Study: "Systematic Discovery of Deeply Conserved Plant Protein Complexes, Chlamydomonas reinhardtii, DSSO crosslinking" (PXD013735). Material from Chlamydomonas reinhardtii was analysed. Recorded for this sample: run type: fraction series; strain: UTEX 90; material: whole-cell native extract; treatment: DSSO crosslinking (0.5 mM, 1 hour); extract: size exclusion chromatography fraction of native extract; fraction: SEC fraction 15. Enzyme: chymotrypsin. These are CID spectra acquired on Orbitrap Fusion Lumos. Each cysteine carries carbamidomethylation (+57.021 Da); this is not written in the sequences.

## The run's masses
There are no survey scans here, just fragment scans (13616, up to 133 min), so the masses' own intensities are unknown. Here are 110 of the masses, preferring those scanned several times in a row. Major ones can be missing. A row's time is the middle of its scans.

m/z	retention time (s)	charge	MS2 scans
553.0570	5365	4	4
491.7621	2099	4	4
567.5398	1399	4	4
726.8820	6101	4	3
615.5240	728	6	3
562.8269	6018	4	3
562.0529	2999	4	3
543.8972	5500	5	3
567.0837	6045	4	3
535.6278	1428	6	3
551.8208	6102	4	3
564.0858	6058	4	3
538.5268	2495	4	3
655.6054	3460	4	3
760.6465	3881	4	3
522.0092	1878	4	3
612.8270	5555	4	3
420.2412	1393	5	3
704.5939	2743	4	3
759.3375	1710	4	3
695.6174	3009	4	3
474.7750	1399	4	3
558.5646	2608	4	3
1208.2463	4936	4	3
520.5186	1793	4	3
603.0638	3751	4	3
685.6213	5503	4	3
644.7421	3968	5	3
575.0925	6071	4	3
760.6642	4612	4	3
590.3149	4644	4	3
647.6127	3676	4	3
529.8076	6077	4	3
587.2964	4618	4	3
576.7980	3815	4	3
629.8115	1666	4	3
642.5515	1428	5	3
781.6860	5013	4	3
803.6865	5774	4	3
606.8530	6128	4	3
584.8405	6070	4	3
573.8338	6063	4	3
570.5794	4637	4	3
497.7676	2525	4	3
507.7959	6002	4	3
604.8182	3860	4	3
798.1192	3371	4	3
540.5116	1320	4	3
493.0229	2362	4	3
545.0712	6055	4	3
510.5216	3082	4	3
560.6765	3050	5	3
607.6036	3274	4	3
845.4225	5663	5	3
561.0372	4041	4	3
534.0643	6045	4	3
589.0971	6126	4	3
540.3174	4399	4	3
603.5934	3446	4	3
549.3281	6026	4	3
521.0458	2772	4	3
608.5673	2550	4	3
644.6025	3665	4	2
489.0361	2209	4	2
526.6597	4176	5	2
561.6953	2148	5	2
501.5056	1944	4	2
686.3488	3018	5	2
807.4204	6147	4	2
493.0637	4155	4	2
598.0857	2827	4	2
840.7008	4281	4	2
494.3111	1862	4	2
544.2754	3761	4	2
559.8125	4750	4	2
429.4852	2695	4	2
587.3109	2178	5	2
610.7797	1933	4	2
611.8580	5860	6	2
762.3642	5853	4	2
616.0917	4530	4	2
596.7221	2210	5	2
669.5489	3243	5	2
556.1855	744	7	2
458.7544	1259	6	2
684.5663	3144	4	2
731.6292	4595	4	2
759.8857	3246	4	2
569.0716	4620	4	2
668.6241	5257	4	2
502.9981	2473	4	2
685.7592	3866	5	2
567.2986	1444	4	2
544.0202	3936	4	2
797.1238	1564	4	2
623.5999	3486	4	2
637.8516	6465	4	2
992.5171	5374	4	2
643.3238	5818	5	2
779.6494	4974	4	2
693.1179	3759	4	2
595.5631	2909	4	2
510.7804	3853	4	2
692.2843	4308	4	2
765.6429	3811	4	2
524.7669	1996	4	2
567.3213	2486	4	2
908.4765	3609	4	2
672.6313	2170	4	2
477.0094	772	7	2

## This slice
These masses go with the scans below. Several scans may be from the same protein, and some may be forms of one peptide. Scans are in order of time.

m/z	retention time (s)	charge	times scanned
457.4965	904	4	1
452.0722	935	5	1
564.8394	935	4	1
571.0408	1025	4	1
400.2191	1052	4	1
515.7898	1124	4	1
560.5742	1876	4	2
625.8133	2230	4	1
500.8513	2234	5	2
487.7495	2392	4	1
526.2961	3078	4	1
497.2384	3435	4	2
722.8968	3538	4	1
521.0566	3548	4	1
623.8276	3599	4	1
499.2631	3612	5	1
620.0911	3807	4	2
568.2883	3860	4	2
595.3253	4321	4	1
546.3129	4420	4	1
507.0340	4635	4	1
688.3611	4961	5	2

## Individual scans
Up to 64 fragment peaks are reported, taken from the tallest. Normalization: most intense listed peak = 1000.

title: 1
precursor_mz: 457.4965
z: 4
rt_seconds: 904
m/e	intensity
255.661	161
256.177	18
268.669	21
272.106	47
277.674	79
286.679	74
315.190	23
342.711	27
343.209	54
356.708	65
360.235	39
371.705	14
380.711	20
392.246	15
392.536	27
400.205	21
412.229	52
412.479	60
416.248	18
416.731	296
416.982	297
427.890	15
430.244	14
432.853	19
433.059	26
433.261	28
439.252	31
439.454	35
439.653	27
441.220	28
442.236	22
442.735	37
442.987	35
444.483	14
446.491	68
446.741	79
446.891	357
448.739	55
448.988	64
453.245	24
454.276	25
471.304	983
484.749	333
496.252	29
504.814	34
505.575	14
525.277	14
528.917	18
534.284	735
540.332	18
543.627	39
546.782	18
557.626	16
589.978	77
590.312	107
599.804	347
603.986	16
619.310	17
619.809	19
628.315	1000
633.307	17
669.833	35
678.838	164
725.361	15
Match: RVSKTGMVSRTQSRAY
Posterior probability: 99%
What each peak is:
mz,ion
256.18,b2
277.67,b5-H2O++
286.68,b5++
315.19,b6++
343.21,b3
371.71,b7-H2O++
380.71,b7++
400.21,y10+++
416.25,int(VSKT)
430.24,b8++
453.25,parent-NH3++++
454.28,b4-NH3
471.30,b4
484.75,y8++
496.25,y4
525.28,y9-H2O++
534.28,y9++
557.63,y15+++
599.80,y10++
619.31,y11-H2O++
619.81,y11-H2O++ isotope
628.32,y11++
669.83,y12-H2O++
678.84,y12++
725.36,y6

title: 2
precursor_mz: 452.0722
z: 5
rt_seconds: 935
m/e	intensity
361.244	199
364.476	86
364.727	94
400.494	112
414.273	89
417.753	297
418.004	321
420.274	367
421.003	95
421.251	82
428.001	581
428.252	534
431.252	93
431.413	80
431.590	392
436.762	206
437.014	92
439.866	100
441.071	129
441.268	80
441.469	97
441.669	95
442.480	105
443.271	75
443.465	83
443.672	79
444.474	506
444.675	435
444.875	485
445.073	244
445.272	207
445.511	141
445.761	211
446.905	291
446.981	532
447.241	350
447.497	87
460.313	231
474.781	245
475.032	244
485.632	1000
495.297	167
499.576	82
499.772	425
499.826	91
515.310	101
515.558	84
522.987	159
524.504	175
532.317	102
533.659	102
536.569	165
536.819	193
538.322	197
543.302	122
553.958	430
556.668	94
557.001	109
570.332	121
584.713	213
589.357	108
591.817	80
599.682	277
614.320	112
Match: AKNKERAAEKKKAITEVTKL
Posterior probability: 90%
What each peak is:
mz,ion
361.24,y3
420.27,y11+++
460.31,y4
499.77,b9++
522.99,b14+++
556.67,b15+++
557.00,b15+++ isotope
589.36,y5
599.68,b16+++

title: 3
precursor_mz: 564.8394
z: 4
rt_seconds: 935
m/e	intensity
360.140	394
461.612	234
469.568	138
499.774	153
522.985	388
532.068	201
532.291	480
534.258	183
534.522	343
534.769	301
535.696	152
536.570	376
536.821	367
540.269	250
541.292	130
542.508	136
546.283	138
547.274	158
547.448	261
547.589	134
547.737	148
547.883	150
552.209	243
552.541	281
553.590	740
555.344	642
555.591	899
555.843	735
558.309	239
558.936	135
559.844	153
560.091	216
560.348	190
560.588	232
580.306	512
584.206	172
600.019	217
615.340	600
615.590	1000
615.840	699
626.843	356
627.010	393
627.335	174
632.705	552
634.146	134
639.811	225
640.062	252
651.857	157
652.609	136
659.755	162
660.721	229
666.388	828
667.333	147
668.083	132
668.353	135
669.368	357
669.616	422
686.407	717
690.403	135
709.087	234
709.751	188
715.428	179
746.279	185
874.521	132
Match: AKNKERAAEKKKAITEVTKL
Posterior probability: 90%
What each peak is:
mz,ion
461.61,b12+++
499.77,b9++
522.99,b14+++
560.59,parent-NH3++++
632.71,b17+++
666.39,b18+++
686.41,y18+++
690.40,y6
709.09,b19+++
874.52,y8

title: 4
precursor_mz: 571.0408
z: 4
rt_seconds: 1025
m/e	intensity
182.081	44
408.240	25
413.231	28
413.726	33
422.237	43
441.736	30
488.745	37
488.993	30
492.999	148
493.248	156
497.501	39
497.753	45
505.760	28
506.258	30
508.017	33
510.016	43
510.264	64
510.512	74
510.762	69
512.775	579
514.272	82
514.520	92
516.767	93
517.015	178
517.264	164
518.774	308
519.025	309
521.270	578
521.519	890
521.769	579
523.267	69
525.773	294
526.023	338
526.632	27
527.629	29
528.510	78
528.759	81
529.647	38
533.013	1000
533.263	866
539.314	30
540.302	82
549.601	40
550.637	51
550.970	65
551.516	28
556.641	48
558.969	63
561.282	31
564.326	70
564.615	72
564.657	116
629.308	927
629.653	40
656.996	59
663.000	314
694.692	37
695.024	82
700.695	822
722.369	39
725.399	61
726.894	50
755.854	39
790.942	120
Match: GGNRGRGQVYPDGKKSNNTIY
Posterior probability: 90%
What each peak is:
mz,ion
182.08,y1
441.74,b9++
512.78,y9++
523.27,b10++
561.28,y10-H2O++
629.31,b12++
663.00,b19+++
700.70,b20+++

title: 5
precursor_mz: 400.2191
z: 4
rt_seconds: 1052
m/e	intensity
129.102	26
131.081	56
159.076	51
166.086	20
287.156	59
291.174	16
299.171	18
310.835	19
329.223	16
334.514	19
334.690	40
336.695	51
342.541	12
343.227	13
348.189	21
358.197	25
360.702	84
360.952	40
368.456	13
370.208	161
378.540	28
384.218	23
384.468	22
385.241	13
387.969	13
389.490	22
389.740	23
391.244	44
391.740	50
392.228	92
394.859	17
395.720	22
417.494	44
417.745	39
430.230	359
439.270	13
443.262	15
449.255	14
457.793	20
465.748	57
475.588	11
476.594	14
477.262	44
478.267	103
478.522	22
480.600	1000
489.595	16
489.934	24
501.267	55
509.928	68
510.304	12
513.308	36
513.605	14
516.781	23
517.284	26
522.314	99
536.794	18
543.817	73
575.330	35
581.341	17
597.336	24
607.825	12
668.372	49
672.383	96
Match: SAPKAAAAAPSRASWR
Posterior probability: 90%
What each peak is:
mz,ion
131.08,a2
159.08,b2
287.16,y7+++
299.17,b7++
310.84,y8+++
334.51,y9+++
334.69,b8++
360.70,y14++++
360.95,y14++++ isotope
370.21,b9++
395.72,parent-H2O++++
430.23,y7++
465.75,y8++
480.60,y14+++
501.27,y9++
510.30,int(PKAAAA)
597.34,b7
607.83,y12++
668.37,b8

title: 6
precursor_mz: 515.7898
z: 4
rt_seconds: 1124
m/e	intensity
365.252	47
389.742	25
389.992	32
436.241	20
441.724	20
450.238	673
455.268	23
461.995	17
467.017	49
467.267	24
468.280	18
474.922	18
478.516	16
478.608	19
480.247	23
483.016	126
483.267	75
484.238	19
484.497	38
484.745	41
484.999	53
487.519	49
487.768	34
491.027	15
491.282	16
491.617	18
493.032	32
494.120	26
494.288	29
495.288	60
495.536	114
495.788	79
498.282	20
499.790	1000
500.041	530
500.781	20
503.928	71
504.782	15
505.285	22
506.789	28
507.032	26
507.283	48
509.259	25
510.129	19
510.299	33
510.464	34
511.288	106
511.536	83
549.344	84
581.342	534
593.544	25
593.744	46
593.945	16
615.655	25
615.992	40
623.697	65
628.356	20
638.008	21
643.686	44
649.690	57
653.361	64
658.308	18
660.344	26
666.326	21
Match: [Acetyl]-AERKTRDM[Oxidation]REIRISKL
Posterior probability: 30%
What each peak is:
mz,ion
365.25,y6++
441.72,b7-NH3++
450.24,b7++
455.27,y14++++
499.79,parent-CH4SO++++
500.04,parent-CH4SO++++ isotope
511.29,parent-H2O++++
511.54,parent-NH3++++
549.34,y9-CH4SO++
581.34,y9++
643.69,b15+++
666.33,b10++

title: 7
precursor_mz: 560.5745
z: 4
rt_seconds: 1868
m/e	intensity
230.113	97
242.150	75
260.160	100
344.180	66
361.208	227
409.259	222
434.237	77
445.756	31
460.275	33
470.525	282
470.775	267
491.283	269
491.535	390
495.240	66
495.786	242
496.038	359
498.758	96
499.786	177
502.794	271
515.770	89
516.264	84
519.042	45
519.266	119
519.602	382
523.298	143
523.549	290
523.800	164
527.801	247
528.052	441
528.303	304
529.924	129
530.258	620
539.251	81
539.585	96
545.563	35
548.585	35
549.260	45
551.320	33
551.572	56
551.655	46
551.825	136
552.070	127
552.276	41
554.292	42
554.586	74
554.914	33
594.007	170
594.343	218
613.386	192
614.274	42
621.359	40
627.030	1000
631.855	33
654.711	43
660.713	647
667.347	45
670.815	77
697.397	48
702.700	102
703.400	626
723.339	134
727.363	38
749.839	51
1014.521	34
Match: HRLKAGRPIPVPGSGQQVTQL
Posterior probability: 90%
What each peak is:
mz,ion
242.15,y2-H2O
260.16,y2
344.18,y3-NH3
361.21,y3
409.26,b11+++
460.28,y4
551.32,b16+++
551.66,b16+++ isotope
594.01,b17+++
594.34,b17+++ isotope
613.39,b11++
627.03,b18+++
660.71,b19+++
703.40,b20+++
1014.52,y10

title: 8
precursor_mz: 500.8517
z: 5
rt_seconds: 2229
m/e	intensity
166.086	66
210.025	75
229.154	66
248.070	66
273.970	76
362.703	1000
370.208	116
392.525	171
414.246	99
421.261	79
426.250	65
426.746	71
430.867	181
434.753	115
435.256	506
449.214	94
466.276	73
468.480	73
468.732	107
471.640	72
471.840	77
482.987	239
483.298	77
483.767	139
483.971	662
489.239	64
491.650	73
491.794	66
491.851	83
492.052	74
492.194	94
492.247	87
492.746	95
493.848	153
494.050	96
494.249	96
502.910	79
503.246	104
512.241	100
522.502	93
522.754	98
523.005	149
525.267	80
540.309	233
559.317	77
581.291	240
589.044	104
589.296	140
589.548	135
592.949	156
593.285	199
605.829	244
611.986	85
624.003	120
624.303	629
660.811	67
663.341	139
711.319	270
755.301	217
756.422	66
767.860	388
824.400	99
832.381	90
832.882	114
Match: RKEPNFKCDDMIIEAKKGSSF
Posterior probability: 90%
What each peak is:
mz,ion
166.09,y1
362.70,y7++
392.53,b9+++
414.25,b3
430.87,b10+++
483.77,y9++
512.24,b12+++
525.27,y5
540.31,y10++
592.95,b14+++
593.29,b14+++ isotope
605.83,y11++
663.34,y12++
711.32,b11++
767.86,b12++
824.40,b13++

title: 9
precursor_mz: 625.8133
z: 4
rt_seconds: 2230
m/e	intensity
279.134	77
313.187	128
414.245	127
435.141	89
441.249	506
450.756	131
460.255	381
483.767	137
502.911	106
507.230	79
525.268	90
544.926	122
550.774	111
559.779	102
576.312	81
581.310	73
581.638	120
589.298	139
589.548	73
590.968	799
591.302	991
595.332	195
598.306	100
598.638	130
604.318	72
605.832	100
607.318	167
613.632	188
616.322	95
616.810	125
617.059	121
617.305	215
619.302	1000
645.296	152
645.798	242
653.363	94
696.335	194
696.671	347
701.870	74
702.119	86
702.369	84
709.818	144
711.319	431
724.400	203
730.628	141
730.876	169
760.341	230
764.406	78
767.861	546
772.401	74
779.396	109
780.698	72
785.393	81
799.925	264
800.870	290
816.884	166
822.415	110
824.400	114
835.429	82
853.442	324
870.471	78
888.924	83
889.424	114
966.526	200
The same neutral mass as scan 8, in a different charge state and at about the same time. The peaks in common include scan 8's b3, b11++, b12++, b13++, y5, y9++ and y11++.
Match: RKEPNFKCDDMIIEAKKGSSF
Posterior probability: 99%
What each peak is:
mz,ion
414.25,b3
450.76,b7++
483.77,y9++
525.27,y5
605.83,y11++
645.80,b10++
653.36,y6
696.34,y18+++
696.67,y18+++ isotope
711.32,b11++
724.40,y7
767.86,b12++
800.87,y14++
824.40,b13++
835.43,y8-H2O
853.44,y8
888.92,b14++
889.42,b14++ isotope
966.53,y9

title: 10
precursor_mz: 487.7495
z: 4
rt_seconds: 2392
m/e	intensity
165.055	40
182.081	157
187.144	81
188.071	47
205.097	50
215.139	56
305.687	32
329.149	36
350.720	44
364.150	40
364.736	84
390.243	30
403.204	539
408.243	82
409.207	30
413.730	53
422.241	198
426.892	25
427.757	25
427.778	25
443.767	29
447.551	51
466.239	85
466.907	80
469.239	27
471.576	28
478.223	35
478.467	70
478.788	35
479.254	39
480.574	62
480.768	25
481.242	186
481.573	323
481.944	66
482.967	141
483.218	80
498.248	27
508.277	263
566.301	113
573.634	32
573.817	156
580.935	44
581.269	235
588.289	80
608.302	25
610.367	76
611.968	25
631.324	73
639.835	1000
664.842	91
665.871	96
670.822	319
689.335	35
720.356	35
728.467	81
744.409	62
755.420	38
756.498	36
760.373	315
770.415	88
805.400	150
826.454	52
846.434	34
Match: LASMTRGTHAANEVVDKF at M+1
Posterior probability: 80%
What each peak is:
mz,ion
403.20,b4
409.21,y3
447.55,b13+++
469.24,b9-H2O++
480.57,b14+++
508.28,y4
588.29,y16+++
611.97,y17+++
670.82,b13++
720.36,b14++

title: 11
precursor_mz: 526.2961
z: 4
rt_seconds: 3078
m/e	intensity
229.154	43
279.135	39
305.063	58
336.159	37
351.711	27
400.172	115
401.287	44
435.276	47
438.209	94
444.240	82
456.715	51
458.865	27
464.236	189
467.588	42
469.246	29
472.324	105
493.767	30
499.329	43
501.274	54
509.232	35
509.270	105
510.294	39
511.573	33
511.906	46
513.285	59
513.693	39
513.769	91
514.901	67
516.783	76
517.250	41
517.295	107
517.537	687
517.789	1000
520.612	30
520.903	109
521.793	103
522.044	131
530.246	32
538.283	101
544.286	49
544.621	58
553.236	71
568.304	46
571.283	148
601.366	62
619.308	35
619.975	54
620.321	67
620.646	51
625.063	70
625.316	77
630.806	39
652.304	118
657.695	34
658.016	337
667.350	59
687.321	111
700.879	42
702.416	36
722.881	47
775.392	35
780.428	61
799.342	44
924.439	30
Match: DTIVKVKGGGLM[Oxidation]GQTEAIRL
Posterior probability: 90%
What each peak is:
mz,ion
351.71,y6++
401.29,y3
467.59,b14+++
472.32,y4
501.27,b15+++
510.29,parent-CH4SO++++
521.79,parent-H2O++++
522.04,parent-NH3++++
544.29,b16+++
544.62,b16+++ isotope
601.37,y5
657.70,b19+++
700.88,b14++
702.42,y6

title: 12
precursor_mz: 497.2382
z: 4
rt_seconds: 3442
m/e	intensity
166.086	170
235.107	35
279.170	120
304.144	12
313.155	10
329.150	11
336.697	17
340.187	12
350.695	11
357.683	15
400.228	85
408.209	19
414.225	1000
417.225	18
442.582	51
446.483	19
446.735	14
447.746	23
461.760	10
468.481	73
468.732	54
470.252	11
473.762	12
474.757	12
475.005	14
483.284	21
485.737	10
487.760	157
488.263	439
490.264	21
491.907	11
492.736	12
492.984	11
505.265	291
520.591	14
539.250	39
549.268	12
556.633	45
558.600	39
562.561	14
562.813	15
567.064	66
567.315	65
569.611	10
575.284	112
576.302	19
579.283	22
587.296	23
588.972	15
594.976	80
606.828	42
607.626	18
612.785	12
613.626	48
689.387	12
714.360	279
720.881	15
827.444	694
Match: DFGKDKAFPMRDQHFF
Posterior probability: 90%
What each peak is:
mz,ion
166.09,y1
235.11,a2
313.16,y2
468.48,y15++++
468.73,y15++++ isotope
492.74,parent-H2O++++
492.98,parent-NH3++++
539.25,y8++
558.60,b14+++
575.28,y14+++
607.63,b15+++
612.79,y9++

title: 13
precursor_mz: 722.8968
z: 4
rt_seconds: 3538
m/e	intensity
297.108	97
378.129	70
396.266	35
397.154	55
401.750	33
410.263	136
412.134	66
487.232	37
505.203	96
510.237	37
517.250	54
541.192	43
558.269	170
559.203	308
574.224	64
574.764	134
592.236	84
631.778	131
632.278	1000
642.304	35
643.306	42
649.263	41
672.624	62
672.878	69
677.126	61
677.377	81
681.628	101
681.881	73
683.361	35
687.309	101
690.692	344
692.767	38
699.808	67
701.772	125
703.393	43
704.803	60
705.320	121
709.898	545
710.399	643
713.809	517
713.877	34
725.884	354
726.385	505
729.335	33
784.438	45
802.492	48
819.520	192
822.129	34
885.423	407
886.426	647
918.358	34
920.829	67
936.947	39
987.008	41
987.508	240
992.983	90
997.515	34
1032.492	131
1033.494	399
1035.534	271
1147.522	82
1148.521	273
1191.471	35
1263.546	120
Match: KAGRPIPVPGSGQQVTQLGHVKDLSTAF
Posterior probability: 60%
What each peak is:
mz,ion
401.75,b8-NH3++
410.26,b8++
690.69,y20+++
703.39,b21+++
784.44,b23+++
802.49,b8-NH3
819.52,b8
822.13,b24+++
920.83,y27+++
987.01,y19++
1035.53,y20++

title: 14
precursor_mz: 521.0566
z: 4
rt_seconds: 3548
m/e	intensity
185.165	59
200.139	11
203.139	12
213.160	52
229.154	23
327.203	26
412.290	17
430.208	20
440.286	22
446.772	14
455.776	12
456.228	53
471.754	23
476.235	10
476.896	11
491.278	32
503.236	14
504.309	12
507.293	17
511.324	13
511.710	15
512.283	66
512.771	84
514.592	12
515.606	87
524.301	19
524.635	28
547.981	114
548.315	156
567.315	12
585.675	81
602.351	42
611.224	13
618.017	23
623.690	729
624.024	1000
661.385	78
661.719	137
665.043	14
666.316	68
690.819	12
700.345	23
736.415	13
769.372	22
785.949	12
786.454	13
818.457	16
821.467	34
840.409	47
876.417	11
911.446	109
Match: VLNIAVGESGDRLQKAAKVL
Posterior probability: 90%
What each peak is:
mz,ion
185.17,a2
213.16,b2
327.20,b3
412.29,y4-H2O
440.29,b4
491.28,y14+++
511.32,b5
524.30,y15+++
524.64,y15+++ isotope
547.98,y16+++
548.32,y16+++ isotope
585.68,y17+++
623.69,y18+++
624.02,y18+++ isotope
661.39,y19+++
661.72,y19+++ isotope
736.42,y14++
785.95,y15++
786.45,y15++ isotope
821.47,y16++

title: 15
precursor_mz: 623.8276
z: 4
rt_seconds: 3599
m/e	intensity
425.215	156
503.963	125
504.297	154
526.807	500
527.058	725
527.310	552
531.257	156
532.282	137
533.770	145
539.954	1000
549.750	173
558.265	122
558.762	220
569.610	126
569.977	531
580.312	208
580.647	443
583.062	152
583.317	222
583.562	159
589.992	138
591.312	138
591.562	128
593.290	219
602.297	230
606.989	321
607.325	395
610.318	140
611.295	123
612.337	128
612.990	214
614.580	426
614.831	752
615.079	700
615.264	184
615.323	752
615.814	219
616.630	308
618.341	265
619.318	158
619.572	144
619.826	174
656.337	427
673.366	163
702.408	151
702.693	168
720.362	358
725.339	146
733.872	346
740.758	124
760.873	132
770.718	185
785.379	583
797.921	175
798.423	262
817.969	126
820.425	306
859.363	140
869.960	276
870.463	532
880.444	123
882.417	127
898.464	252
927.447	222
Match: AREIADEIKNKLKEENWSRY
Posterior probability: 90%
What each peak is:
mz,ion
425.22,y3
503.96,b13+++
504.30,b13+++ isotope
532.28,y12+++
569.98,y13+++
589.99,b15+++
611.30,y4
612.99,y14+++
619.57,parent-NH3++++
619.83,parent-NH3++++ isotope
656.34,b6
725.34,y5
733.87,y11++
785.38,b7
797.92,y12++
798.42,y12++ isotope
870.46,a8
898.46,b8

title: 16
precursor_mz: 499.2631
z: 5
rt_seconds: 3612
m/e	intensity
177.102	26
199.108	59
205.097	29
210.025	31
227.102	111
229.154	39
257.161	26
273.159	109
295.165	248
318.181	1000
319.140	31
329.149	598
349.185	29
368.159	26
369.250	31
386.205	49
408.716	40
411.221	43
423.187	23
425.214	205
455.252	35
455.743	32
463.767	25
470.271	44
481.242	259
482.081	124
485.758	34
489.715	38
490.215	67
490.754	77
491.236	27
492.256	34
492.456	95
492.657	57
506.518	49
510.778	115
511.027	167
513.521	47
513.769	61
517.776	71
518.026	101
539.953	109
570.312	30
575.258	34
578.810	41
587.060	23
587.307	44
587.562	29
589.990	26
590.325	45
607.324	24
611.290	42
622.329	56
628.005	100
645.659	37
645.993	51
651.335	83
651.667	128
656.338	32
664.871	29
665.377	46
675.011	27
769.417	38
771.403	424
Same neutral mass as scan 15, at another charge and at about the same time. The peaks in common include scan 15's b6, b15+++, y3 and y4.
Match: AREIADEIKNKLKEENWSRY
Posterior probability: 90%
What each peak is:
mz,ion
425.21,y3
470.27,b4
589.99,b15+++
590.33,b15+++ isotope
611.29,y4
628.01,b16+++
651.34,y15+++
651.67,y15+++ isotope
656.34,b6
675.01,y16+++

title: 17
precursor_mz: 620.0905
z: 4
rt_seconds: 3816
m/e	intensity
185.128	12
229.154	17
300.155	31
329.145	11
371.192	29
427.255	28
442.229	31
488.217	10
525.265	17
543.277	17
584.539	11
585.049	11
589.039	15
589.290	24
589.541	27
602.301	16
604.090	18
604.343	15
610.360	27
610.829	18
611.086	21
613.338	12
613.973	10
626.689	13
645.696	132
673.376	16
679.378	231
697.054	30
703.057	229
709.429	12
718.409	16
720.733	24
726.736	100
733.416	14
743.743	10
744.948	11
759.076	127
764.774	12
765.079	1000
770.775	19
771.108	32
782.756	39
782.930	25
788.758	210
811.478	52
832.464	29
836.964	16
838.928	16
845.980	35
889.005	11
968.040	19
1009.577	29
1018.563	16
Match: IADAATGTLVEIM[Oxidation]PKSGGKLRSVF
Posterior probability: 90%
What each peak is:
mz,ion
185.13,b2
300.16,b3
329.15,int(ADAA)
371.19,b4
442.23,b5
525.27,b6-H2O
543.28,b6
604.09,parent-CH4SO++++
604.34,y5-NH3
626.69,y17+++
645.70,y18+++
679.38,y19+++
703.06,y20+++
718.41,y13++
726.74,y21+++
765.08,y22+++
782.93,y14++
788.76,y23+++
832.46,y15++
889.01,y16++
968.04,y18++
1018.56,y19++

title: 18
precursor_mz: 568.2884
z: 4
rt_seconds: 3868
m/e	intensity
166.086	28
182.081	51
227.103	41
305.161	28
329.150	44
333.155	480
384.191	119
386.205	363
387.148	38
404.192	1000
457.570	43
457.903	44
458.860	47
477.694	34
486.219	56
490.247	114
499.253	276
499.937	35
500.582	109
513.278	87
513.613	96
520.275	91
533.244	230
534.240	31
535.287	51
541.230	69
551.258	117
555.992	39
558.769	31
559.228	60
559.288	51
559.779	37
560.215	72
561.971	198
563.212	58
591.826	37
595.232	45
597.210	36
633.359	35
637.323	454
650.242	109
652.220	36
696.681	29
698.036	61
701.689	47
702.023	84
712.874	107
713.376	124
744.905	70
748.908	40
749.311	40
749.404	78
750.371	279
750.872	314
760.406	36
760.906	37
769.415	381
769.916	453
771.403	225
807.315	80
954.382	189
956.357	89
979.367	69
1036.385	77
Match: DGIAKACAKAMGVPEPELIHY
Posterior probability: 90%
What each peak is:
mz,ion
182.08,y1
386.21,y6++
457.57,b14+++
457.90,b14+++ isotope
490.25,y8-H2O++
499.25,y8++
500.58,b15+++
637.32,b13++
750.37,b15++
750.87,b15++ isotope
771.40,y6

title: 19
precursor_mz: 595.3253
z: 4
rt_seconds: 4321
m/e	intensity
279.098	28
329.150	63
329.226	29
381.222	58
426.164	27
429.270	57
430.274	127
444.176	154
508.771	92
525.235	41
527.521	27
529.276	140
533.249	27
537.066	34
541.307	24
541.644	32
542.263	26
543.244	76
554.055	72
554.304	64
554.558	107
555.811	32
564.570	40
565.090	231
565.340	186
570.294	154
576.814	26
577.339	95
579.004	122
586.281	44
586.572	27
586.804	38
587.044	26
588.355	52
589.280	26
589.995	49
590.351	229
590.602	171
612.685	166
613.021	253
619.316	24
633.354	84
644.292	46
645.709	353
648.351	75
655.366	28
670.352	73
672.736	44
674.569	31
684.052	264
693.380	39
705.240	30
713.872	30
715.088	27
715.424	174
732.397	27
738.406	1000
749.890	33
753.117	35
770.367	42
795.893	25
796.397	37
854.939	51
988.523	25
Match: NTIRTGRANPAILDKITVDYF
Posterior probability: 90%
What each peak is:
mz,ion
279.10,int(DY)
329.15,y2
426.16,y3-H2O
444.18,y3
525.24,y4-H2O
543.24,y4
576.81,b11++
579.00,b16+++
612.69,b17+++
613.02,b17+++ isotope
633.35,b12++
644.29,y5
645.71,b18+++
684.05,b19+++
738.41,b20+++

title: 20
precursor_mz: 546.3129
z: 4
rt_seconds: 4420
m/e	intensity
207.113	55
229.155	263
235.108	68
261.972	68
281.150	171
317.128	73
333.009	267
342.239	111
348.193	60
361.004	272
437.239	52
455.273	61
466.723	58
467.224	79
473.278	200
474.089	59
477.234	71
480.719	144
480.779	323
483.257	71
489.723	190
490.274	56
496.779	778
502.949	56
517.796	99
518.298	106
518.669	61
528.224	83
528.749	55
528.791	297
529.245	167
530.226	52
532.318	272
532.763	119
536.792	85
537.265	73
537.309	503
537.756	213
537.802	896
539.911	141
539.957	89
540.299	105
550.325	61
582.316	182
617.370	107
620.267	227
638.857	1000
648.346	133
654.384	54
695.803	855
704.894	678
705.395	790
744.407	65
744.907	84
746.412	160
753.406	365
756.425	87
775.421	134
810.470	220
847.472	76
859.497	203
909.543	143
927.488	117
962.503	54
Match: unidentified

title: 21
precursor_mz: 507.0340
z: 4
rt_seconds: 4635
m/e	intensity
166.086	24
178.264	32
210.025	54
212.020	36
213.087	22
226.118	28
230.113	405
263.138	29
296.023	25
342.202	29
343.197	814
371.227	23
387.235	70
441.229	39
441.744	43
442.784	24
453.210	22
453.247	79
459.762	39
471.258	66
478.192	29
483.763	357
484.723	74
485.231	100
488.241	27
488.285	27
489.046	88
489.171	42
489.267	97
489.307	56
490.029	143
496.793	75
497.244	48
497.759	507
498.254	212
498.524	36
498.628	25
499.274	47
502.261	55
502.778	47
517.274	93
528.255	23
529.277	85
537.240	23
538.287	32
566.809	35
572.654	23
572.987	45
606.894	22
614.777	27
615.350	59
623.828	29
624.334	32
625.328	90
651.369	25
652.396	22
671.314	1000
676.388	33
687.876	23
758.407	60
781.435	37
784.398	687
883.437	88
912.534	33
Match: HVRIPSIDDVNKLLDKY
Posterior probability: 90%
What each peak is:
mz,ion
459.76,b8++
496.79,y8++
502.78,parent-NH3++++
517.27,b9++
538.29,y4
566.81,b10++
572.65,b15+++
572.99,b15+++ isotope
615.35,b16+++
623.83,b11++
624.33,b11++ isotope
651.37,y5
687.88,b12++

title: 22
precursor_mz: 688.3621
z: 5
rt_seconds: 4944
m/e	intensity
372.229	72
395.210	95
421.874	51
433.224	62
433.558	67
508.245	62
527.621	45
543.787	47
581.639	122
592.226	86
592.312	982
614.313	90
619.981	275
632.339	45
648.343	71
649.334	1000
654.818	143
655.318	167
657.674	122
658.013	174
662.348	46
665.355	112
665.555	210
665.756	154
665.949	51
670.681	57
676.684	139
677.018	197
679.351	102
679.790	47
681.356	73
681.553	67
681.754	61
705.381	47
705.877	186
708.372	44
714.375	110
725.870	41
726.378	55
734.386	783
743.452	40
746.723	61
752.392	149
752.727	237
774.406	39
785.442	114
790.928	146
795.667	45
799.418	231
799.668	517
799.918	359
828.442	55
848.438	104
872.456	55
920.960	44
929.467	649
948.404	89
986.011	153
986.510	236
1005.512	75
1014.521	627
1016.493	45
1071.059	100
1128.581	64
Match: DKTSLRDIERAIQESDIGINPNNDGERIRL
Posterior probability: 90%
What each peak is:
mz,ion
372.23,y6++
395.21,y10+++
433.22,y11+++
433.56,y11+++ isotope
527.62,y14+++
543.79,y9++
581.64,b15+++
592.31,y10++
619.98,b16+++
649.33,y11++
657.67,b17+++
658.01,b17+++ isotope
665.36,y29^5
665.56,y29^5 isotope
665.76,y29^5 2nd isotope
676.68,b18+++
677.02,b18+++ isotope
705.88,y12++
714.38,b19+++
725.87,y13-NH3++
726.38,y13-NH3++ isotope
734.39,y13++
743.45,y6
752.39,b20+++
752.73,b20+++ isotope
790.93,y14++
828.44,b14++
848.44,y15++
920.96,b16-NH3++
929.47,b16++
986.01,b17++
986.51,b17++ isotope
1005.51,b18-H2O++
1014.52,b18++
1071.06,b19++

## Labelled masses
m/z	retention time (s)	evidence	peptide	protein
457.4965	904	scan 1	RVSKTGMVSRTQSRAY	3-carboxymuconate cyclase (A0A2K3DMY6)
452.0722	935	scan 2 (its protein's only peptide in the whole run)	AKNKERAAEKKKAITEVTKL	rRNA processing protein EBP2 (A8IU94) (rests on one peptide)
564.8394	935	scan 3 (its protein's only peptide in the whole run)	AKNKERAAEKKKAITEVTKL	rRNA processing protein EBP2 (A8IU94) (rests on one peptide)
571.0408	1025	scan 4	GGNRGRGQVYPDGKKSNNTIY	petA
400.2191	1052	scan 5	SAPKAAAAAPSRASWR	Rap38
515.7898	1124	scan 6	[Acetyl]-AERKTRDM[Oxidation]REIRISKL (only a guess)	Uncharacterized protein (A8HQ81), if the peptide is right
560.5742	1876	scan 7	HRLKAGRPIPVPGSGQQVTQL	Rap38
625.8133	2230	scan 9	RKEPNFKCDDMIIEAKKGSSF	Rap38
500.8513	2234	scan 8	RKEPNFKCDDMIIEAKKGSSF	Rap38
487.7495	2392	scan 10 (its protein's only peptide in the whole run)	LASMTRGTHAANEVVDKF at M+1 (uncertain)	COP9 signalosome complex subunit 6 (Q2MJW1), if the peptide is right (rests on one peptide)
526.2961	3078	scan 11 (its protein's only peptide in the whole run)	DTIVKVKGGGLM[Oxidation]GQTEAIRL	rps9 (rests on one peptide)
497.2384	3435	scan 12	DFGKDKAFPMRDQHFF	Rap38
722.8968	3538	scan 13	KAGRPIPVPGSGQQVTQLGHVKDLSTAF (uncertain)	Rap38, if the peptide is right
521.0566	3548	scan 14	VLNIAVGESGDRLQKAAKVL	Uncharacterized protein (A8HQ81)
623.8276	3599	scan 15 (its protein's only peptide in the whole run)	AREIADEIKNKLKEENWSRY	TCTEX2B (rests on one peptide)
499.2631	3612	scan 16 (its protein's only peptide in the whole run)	AREIADEIKNKLKEENWSRY	TCTEX2B (rests on one peptide)
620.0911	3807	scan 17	IADAATGTLVEIM[Oxidation]PKSGGKLRSVF	3-carboxymuconate cyclase (A0A2K3DMY6)
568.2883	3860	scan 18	DGIAKACAKAMGVPEPELIHY	Rap38
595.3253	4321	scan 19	NTIRTGRANPAILDKITVDYF	Ribosome-recycling factor, chloroplastic (A0A2K3DW10)
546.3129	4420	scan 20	not assigned	-
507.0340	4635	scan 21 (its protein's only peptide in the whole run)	HVRIPSIDDVNKLLDKY	EF-hand domain-containing protein (A8I3M2) (rests on one peptide)
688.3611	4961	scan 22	DKTSLRDIERAIQESDIGINPNNDGERIRL	Ribosome-recycling factor, chloroplastic (A0A2K3DW10)

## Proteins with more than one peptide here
- Scans 1 and 17: 2 peptides of 3-carboxymuconate cyclase (CHLRE_06g265300v5, A0A2K3DMY6). These scans cover residues 233-248 and 339-362 of its 433 residues.
- Scans 5, 7, 8, 9, 12 and 18: 5 peptides of 38 kDa ribosome-associated protein (Rap38, Q6Y682). These scans cover residues 233-253, 288-308, 314-329 and 365-401 of its 401 residues. Scan 13 may belong here too.
- Scans 19 and 22: 2 peptides of Ribosome-recycling factor, chloroplastic (CHLRE_03g156050v5, A0A2K3DW10). These scans cover residues 113-133 and 159-188 of its 269 residues.